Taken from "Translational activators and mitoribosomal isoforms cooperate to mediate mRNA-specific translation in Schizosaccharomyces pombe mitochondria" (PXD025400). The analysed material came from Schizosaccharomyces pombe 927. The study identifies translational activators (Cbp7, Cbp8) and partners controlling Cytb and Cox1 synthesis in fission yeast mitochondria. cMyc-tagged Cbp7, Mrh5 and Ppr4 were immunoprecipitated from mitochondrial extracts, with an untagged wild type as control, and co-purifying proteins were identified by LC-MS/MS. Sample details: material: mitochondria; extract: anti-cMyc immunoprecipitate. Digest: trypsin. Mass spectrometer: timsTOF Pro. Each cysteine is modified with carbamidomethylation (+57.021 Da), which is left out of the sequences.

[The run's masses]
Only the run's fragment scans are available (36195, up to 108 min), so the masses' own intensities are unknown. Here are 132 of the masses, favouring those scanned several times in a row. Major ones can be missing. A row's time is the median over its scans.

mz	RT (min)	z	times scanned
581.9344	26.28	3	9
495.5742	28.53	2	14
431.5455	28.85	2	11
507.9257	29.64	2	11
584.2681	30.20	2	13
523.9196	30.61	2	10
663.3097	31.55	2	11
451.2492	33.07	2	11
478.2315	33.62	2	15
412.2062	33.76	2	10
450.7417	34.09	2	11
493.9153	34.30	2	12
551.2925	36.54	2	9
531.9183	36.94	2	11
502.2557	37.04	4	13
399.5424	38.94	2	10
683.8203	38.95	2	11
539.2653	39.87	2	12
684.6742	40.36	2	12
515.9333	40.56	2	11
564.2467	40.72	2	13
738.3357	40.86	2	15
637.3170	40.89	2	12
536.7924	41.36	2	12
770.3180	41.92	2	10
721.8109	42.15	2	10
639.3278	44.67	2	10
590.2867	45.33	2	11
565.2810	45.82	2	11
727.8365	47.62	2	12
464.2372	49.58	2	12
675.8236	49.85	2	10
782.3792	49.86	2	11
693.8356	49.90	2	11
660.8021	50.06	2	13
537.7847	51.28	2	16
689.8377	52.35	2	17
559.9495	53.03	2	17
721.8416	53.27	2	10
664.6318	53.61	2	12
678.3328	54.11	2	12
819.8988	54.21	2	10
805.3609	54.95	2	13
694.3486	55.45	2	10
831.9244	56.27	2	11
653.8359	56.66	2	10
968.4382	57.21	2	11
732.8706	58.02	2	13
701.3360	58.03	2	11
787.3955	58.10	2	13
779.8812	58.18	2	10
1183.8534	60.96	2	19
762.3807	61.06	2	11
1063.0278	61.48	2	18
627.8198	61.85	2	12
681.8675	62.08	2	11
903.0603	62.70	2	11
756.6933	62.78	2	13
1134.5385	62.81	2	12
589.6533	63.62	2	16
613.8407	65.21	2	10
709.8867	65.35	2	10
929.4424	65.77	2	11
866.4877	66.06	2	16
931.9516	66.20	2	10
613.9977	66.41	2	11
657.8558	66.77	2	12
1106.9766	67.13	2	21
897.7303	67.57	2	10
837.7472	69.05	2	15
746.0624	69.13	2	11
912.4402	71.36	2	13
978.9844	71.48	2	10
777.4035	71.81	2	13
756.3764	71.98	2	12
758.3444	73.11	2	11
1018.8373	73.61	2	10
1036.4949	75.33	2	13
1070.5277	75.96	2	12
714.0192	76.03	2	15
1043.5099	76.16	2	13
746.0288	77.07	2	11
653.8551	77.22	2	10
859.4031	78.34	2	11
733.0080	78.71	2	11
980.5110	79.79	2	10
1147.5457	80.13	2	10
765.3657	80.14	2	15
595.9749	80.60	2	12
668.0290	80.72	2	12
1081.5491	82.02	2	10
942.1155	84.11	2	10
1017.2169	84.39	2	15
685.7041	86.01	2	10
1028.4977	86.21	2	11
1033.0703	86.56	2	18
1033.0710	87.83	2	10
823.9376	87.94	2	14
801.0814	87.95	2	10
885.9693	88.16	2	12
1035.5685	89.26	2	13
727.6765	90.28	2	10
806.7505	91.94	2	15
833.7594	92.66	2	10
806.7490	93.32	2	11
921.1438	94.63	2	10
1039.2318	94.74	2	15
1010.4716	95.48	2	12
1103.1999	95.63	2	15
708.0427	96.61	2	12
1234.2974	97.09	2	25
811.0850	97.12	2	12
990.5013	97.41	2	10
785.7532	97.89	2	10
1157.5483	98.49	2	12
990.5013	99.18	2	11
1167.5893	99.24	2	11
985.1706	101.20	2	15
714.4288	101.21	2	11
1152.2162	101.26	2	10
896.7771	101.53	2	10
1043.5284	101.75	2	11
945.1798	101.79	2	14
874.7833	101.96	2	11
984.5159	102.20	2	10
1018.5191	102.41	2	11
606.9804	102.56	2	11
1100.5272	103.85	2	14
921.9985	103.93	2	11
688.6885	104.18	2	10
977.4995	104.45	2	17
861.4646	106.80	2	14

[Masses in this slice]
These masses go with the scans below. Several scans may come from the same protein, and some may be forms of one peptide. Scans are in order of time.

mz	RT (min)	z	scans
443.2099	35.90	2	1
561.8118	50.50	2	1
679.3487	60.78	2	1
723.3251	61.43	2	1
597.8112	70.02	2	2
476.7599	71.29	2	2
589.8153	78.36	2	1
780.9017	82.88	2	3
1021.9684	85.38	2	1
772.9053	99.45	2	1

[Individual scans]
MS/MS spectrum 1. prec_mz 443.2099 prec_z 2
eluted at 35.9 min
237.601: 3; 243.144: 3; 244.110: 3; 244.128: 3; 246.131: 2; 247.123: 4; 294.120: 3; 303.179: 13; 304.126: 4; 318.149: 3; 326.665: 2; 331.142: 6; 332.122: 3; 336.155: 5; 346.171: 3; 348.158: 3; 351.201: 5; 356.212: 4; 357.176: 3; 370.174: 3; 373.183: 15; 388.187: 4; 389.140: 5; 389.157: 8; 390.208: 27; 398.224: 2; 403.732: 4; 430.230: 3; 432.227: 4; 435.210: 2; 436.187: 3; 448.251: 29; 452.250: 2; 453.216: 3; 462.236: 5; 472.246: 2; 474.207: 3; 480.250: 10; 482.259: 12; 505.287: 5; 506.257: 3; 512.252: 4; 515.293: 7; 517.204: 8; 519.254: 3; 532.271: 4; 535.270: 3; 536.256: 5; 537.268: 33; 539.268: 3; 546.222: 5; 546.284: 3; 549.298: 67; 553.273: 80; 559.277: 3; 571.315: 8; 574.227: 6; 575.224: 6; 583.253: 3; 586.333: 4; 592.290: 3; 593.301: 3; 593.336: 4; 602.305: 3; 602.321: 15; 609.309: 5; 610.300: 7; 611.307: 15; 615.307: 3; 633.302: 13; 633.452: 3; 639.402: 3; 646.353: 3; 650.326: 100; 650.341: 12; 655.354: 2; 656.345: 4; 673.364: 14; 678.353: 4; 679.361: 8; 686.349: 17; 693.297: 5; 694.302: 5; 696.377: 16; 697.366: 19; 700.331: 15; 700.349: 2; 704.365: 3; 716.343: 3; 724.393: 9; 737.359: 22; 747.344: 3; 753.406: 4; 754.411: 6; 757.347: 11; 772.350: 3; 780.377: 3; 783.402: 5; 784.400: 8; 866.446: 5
Interpreted peaks: y3 351.201 | y4 480.250 | y5 537.268 | y6 700.331 | y7 757.347 | y4-H2O 462.236 | y5-H2O 519.254 | y7-H2O²⁺ 370.174 | b3-H2O 331.142 | b3-NH3 332.122 | b4-NH3 389.140 | b5-H2O 517.204 | b6-H2O 574.227
Top candidate: QGYGEGFK
Match confidence: 0.90
Protein: Small COPII coat GTPase sar1 (sar1, Q01475)

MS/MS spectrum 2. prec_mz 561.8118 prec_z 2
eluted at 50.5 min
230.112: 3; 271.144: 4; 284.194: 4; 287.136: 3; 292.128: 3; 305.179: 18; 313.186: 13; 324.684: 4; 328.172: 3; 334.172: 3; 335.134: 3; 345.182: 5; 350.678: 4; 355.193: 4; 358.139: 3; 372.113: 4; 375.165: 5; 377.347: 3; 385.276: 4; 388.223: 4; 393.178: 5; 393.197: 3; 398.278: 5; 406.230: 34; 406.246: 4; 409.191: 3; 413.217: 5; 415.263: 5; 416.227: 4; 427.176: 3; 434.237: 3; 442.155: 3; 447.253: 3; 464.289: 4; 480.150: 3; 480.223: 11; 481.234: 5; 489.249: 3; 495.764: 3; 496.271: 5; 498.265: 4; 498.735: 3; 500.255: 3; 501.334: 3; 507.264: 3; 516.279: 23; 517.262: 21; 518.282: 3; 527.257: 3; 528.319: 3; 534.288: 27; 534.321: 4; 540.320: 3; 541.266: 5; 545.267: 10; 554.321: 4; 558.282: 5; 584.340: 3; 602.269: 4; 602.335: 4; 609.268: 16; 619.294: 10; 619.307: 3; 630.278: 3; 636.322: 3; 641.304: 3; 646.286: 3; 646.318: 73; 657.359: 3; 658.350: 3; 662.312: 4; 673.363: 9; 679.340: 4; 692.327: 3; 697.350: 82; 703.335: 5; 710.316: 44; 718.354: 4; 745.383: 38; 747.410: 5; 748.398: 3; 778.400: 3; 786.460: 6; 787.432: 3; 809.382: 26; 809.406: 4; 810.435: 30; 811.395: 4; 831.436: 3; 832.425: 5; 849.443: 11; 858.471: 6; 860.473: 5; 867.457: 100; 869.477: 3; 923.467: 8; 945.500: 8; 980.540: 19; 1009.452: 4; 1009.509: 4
Interpreted peaks: y3 305.179 | y4 406.230 | y5 534.288 | y6 697.350 | y7 810.435 | y8 867.457 | y9 980.540 | b4 313.186 | y4-H2O 388.223 | y5-H2O 516.279 | y5-NH3 517.262 | y6-H2O 679.340 | y8-H2O 849.443 | int. QT 230.112 | int. LGL 284.194 | int. YQ 292.128 | int. YQT-H2O 375.165 | int. YQT 393.178
Top candidate: AALGLYQTTGK
Match confidence: 0.99
Protein: Small COPII coat GTPase sar1 (sar1, Q01475)
Probable co-eluting peptide: LSIVTEASM[+15.9949]R (2+), giving y4 480.223 | y5 609.268 | y6 710.316 | y7 809.382

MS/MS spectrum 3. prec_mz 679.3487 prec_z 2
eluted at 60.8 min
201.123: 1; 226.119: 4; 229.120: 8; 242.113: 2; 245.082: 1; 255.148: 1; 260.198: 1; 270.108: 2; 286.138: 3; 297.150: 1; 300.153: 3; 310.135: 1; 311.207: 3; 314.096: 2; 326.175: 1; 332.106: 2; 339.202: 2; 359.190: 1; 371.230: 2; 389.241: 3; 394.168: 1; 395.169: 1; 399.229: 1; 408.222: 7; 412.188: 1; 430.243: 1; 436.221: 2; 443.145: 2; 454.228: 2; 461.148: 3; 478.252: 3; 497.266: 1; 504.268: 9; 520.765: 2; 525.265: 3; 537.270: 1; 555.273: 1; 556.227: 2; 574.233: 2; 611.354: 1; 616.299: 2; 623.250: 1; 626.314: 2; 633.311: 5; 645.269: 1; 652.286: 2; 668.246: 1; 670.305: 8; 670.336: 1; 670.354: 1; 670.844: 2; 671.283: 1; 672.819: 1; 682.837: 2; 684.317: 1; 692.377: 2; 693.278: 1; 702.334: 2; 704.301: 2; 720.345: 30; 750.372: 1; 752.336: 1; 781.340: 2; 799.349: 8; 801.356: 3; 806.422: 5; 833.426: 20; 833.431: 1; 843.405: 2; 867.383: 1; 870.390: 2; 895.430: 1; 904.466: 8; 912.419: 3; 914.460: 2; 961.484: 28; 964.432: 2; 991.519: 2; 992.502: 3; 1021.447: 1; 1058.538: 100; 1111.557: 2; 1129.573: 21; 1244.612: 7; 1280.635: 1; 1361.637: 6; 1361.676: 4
Interpreted peaks: y2 260.198 | y3 389.241 | y4 504.268 | y5 633.311 | y6 720.345 | y7 833.426 | y8 904.466 | y9 961.484 | y10 1058.538 | y11 1129.573 | y12 1244.612 | b2 229.120 | b3 300.153 | b5 454.228 | b6 525.265 | y3-H2O 371.230 | y6-H2O 702.334 | y10-H2O²⁺ 520.765 | y11-H2O 1111.557 | b5-H2O 436.221 | a2 201.123 | p-H2O²⁺ 670.336 | p-NH3²⁺ 670.844 | int. APG 226.119 | int. PGAI 339.202
Top candidate: IDAPGAISEDELK
Match confidence: 0.99
Protein: Small COPII coat GTPase sar1 (sar1, Q01475)

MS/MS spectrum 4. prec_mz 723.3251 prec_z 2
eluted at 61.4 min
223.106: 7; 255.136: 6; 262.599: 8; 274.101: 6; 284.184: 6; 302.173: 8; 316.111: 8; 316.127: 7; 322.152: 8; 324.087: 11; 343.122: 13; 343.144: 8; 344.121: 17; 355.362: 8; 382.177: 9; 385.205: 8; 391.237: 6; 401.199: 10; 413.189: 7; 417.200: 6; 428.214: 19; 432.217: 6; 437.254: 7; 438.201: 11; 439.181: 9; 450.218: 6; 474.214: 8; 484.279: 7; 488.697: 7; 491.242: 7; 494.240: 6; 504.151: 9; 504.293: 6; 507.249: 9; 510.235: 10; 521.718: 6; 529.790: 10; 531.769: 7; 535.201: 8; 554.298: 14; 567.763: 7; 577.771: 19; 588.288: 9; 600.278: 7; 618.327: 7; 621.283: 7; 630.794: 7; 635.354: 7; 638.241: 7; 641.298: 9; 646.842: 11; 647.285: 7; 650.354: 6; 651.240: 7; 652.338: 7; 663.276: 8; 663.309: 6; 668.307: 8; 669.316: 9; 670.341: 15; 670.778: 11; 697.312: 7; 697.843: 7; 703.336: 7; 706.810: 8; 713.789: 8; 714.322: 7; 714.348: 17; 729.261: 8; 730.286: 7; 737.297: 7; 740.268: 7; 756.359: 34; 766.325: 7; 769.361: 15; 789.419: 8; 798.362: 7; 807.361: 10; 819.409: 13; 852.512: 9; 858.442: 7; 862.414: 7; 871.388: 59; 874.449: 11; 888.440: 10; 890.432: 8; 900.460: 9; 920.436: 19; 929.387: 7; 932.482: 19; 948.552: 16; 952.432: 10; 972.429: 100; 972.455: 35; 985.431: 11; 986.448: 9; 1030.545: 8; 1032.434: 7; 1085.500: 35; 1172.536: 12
Interpreted peaks: y3 391.237 | y4 554.298 | y5 669.316 | y6 756.359 | y7 871.388 | y8 972.429 | y9 1085.500 | y10 1172.536 | b3 274.101 | b5 474.214 | y10-H2O²⁺ 577.771 | y11-H2O²⁺ 621.283 | b4-H2O 343.122 | p-H2O²⁺ 714.322
Top candidate: GESSLTDSDYFPK
Match confidence: 0.99
Protein: O-glycoside alpha-1,2-mannosyltransferase homolog 3 (omh3, O74546)

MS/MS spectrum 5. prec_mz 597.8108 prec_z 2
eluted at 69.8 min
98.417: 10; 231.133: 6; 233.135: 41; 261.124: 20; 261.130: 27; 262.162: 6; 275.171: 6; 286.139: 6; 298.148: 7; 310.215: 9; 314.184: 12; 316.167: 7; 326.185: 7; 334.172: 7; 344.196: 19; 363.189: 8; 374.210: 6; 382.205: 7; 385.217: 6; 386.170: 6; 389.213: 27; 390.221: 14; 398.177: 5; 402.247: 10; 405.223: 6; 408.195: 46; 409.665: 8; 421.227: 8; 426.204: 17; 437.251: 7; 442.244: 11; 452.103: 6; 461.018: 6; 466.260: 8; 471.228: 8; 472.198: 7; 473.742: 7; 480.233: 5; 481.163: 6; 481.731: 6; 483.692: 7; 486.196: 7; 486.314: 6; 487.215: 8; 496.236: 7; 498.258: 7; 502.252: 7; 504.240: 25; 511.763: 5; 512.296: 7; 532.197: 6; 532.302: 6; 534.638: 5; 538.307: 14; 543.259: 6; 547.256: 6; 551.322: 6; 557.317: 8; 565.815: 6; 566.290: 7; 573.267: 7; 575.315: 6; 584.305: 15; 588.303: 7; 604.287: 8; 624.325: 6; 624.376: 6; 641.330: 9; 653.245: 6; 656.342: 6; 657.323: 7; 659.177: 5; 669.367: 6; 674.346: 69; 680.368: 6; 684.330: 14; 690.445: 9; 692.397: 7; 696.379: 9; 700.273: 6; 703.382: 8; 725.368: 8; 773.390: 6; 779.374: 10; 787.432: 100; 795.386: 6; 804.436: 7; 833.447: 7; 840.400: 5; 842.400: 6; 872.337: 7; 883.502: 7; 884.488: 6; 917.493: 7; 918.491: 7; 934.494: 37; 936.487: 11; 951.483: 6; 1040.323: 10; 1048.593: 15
Interpreted peaks: y3 275.171 | y4 389.213 | y5 504.240 | y7 674.346 | y8 787.432 | y9 934.494 | b2 261.124 | b3 408.195 | y5-NH3 487.215 | y7-NH3 657.323 | y8-H2O²⁺ 385.217 | b3-CH4SO 344.196 | a2 233.135 | p-CH4SO²⁺ 565.815 | int. GLD 286.139
Top candidate: M[+15.9949]LFLGLDNAGK
Match confidence: 0.99
Protein: Small COPII coat GTPase sar1 (sar1, Q01475)

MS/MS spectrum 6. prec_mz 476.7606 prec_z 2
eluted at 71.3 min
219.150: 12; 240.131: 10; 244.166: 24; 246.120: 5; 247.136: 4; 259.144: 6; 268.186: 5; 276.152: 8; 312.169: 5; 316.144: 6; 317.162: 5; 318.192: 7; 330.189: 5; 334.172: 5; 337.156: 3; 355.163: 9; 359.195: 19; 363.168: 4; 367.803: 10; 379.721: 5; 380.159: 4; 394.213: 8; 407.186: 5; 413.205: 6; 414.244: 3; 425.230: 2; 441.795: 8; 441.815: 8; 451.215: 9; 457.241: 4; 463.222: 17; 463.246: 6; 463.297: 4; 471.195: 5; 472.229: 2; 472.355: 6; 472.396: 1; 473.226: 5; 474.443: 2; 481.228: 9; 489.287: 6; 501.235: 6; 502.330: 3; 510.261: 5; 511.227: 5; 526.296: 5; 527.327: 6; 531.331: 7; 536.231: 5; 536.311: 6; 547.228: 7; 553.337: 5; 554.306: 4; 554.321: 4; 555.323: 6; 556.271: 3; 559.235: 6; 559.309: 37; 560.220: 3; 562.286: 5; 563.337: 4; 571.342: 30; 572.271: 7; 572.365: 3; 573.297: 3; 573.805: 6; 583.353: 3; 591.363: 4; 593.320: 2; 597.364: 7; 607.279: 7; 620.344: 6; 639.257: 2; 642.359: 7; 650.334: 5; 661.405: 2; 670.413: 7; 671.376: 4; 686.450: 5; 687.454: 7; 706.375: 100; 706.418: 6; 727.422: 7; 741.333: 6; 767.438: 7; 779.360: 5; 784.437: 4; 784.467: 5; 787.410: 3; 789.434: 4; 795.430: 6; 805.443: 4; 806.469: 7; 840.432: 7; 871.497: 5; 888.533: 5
Interpreted peaks: y2 244.166 | y3 359.195 | y5 559.309 | y6 706.375 | y7 805.443 | b3 394.213 | a2 219.150 | int. SIDP 413.205 | int. FSID 463.222
Top candidate: FVFSIDPK
Match confidence: 0.99
Protein: Uncharacterized transporter C569.05c (SPCC569.05c, Q9Y7S4) (or a close relative)

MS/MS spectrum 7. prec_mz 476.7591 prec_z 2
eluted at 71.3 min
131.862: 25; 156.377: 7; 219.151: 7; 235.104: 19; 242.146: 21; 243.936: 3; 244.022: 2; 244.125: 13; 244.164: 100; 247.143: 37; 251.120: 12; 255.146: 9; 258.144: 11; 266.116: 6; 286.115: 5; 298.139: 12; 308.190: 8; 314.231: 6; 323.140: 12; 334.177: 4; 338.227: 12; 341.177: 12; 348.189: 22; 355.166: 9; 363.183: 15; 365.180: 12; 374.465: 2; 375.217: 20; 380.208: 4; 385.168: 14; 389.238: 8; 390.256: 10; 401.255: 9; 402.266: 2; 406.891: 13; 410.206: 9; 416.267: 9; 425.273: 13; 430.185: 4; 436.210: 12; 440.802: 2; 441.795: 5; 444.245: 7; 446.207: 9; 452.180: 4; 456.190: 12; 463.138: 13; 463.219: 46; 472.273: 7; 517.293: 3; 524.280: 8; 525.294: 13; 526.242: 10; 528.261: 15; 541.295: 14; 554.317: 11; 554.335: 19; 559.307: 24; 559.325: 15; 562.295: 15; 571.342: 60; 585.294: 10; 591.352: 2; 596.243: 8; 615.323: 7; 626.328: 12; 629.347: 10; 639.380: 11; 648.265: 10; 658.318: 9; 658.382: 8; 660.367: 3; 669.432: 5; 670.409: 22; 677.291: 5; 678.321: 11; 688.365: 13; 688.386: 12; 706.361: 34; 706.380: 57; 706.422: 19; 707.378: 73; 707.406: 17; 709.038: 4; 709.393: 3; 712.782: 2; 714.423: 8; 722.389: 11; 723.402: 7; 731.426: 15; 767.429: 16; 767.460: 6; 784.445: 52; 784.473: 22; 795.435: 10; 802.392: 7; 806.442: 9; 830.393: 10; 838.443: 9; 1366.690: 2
Same precursor as scan 6 and at about the same time. The peaks in common include scan 6's y2, y5 and y6.
Interpreted peaks: y2 244.164 | y4 472.273 | y5 559.307 | y6 706.380 | b2 247.143 | y3-H2O 341.177 | y5-H2O 541.295 | y6-H2O 688.365 | a2 219.151
Top candidate: FVFSIDPK
Match confidence: 0.99
Protein: Uncharacterized transporter C569.05c (SPCC569.05c, Q9Y7S4) (or a close relative)

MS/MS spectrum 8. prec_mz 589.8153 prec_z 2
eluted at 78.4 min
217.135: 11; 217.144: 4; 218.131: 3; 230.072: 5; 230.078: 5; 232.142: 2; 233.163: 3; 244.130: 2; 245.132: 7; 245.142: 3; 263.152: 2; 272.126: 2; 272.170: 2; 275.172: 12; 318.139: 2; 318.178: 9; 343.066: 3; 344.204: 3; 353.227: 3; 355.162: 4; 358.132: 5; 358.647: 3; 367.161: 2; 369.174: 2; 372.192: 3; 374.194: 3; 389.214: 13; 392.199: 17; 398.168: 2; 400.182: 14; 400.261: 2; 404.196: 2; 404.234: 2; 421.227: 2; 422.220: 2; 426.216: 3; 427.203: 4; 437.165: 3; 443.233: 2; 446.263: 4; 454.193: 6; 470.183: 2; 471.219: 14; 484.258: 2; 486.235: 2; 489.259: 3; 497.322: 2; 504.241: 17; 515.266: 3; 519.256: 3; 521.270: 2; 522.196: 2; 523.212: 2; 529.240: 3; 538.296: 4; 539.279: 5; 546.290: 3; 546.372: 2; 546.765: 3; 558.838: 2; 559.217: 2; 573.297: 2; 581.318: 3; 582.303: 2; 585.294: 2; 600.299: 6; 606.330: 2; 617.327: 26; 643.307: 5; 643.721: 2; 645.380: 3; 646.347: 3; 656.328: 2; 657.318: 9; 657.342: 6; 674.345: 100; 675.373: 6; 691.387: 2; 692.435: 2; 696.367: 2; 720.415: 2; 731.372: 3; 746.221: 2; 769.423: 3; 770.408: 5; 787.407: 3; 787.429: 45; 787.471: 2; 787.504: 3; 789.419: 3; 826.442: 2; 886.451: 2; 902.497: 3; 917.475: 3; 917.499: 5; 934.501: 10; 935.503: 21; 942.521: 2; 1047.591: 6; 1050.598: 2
Compared with scan 5, this peptide measures about 15.99 Da lighter. Recurring here: scan 5's y3, y4, y5, y7, y8 and y9. Moved by the same mass: that scan's b2 to 245.132, b3 to 392.199.
Interpreted peaks: y3 275.172 | y4 389.214 | y5 504.241 | y6 617.327 | y7 674.345 | y8 787.429 | y9 934.501 | y10 1047.591 | b2 245.132 | b3 392.199 | y4-NH3 372.192 | y5-H2O 486.235 | y6-NH3 600.299 | y7-H2O 656.328 | y7-NH3 657.318 | y8-H2O 769.423 | y8-NH3 770.408 | y9-NH3 917.475 | b3-H2O 374.194 | b8-H2O 886.451 | a2 217.135 | int. DN 230.078 | int. GLDN 400.182
Top candidate: MLFLGLDNAGK
Match confidence: 0.99
Protein: Small COPII coat GTPase sar1 (sar1, Q01475)

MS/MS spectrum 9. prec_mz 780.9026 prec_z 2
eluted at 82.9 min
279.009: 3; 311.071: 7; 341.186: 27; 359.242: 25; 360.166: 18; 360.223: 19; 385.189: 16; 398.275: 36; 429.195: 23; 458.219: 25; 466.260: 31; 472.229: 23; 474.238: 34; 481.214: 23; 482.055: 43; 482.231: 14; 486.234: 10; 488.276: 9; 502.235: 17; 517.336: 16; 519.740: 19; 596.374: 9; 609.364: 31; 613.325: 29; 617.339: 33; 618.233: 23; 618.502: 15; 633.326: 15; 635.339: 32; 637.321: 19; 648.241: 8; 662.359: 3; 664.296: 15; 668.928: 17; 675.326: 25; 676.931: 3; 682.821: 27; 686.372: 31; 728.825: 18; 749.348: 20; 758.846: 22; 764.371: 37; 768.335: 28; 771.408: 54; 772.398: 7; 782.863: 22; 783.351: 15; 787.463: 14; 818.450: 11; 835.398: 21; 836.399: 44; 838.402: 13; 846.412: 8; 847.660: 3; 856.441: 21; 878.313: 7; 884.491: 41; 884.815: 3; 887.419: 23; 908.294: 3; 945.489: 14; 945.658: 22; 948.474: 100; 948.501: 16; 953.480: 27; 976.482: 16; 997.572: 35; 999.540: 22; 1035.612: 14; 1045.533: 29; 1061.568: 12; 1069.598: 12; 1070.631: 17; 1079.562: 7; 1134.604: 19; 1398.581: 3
Interpreted peaks: y3 359.242 | y4 488.276 | y6 764.371 | y7 835.398 | y8 948.474 | y9 1061.568 | b4 429.195 | b6 613.325 | y9-CH4SO 997.572 | b5-H2O 482.231 | p-NH3²⁺ 772.398
Top candidate: AELDALLAM[+15.9949]EELAR
Match confidence: 0.99
Protein: Small COPII coat GTPase sar1 (sar1, Q01475)

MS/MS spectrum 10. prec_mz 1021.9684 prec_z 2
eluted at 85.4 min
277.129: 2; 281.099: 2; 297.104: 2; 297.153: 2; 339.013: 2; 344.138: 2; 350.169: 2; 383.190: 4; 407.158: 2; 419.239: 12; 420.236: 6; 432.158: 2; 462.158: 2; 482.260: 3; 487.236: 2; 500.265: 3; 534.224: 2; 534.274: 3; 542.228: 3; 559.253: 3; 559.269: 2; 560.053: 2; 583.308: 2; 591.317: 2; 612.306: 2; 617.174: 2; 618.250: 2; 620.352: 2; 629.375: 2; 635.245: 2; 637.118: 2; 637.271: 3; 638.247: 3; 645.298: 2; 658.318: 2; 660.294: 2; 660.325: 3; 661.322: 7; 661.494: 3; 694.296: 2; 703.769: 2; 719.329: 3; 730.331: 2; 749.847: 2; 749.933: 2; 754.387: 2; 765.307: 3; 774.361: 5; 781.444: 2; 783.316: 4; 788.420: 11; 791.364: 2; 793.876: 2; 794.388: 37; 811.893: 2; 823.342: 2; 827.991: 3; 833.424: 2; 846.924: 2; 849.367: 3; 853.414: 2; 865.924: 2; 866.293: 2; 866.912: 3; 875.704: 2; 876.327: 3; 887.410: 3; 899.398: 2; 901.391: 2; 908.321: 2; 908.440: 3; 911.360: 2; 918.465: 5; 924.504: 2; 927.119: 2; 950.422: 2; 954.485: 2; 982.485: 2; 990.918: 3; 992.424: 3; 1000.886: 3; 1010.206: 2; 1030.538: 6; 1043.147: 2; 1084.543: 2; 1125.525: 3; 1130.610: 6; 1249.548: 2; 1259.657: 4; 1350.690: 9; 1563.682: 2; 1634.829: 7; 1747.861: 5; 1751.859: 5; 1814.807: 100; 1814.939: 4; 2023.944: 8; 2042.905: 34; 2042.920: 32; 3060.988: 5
Interpreted peaks: y3 419.239 | y4 534.274 | y6 794.388 | y15 1814.807 | b4 383.190 | b5 482.260 | b7 774.361 | b11 1249.548 | y15-NH3²⁺ 899.398 | p 2042.920
Top candidate: VEPGVEYSCDIPYDPFR
Match confidence: 0.90
Protein: O-glycoside alpha-1,2-mannosyltransferase homolog 3 (omh3, O74546)

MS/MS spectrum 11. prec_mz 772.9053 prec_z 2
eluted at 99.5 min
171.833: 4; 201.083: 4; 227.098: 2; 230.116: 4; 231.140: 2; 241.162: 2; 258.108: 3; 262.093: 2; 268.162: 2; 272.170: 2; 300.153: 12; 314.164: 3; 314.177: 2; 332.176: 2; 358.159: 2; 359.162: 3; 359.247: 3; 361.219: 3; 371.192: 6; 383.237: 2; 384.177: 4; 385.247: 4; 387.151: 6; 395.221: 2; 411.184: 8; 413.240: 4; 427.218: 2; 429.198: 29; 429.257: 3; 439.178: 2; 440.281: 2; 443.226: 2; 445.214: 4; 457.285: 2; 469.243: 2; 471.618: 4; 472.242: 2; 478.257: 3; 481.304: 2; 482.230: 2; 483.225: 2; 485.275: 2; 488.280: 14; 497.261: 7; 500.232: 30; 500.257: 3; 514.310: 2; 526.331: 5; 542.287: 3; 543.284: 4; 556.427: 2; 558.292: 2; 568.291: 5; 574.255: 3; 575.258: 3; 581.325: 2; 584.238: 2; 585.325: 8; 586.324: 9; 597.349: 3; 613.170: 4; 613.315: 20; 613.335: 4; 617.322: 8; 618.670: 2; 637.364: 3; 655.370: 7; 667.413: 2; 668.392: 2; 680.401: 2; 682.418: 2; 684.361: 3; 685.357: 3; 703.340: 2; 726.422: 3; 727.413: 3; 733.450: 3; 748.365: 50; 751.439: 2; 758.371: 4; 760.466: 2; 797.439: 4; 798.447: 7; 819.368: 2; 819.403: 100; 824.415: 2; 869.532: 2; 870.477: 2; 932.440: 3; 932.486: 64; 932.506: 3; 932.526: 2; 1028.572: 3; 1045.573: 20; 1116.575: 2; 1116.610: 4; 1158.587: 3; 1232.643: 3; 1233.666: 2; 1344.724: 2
Relative to scan 9, this peptide measures about 15.99 Da lighter. The peaks in common include that scan's b4, b6, y3 and y4. Moved by the same mass: scan 9's y6 to 748.365, y7 to 819.403, y8 to 932.486, y9 to 1045.573.
Interpreted peaks: y3 359.247 | y4 488.280 | y5 617.322 | y6 748.365 | y7 819.403 | y8 932.486 | y9 1045.573 | y10 1116.610 | y12 1344.724 | b4 429.198 | b5 500.232 | b6 613.315 | b8 797.439 | b4-H2O 411.184 | b5-H2O 482.230 | a5 472.242 | a6 585.325 | int. LDA 300.153 | int. ELD 358.159 | int. LDAL 413.240 | int. LAME 445.214
Top candidate: AELDALLAMEELAR
Match confidence: 0.99
Protein: Small COPII coat GTPase sar1 (sar1, Q01475)

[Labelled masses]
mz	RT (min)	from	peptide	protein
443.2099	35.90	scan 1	QGYGEGFK	sar1
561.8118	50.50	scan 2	AALGLYQTTGK	sar1
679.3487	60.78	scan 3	IDAPGAISEDELK	sar1
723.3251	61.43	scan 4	GESSLTDSDYFPK	omh3
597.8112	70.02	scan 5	M[+15.9949]LFLGLDNAGK	sar1
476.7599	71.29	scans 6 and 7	FVFSIDPK	SPCC569.05c (or a close relative)
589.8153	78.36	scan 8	MLFLGLDNAGK	sar1
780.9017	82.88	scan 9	AELDALLAM[+15.9949]EELAR	sar1
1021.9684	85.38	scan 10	VEPGVEYSCDIPYDPFR	omh3
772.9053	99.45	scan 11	AELDALLAMEELAR	sar1

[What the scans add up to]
- Scans 1, 2, 3, 5, 8, 9 and 11: 5 peptides of Small COPII coat GTPase sar1 (sar1, Q01475). These scans cover residues 23-33, 108-121, 131-154 and 177-184 of its 190 residues.
- Scans 4 and 10: 2 peptides of O-glycoside alpha-1,2-mannosyltransferase homolog 3 (omh3, O74546). These scans cover residues 48-60 and 190-206 of its 378 residues.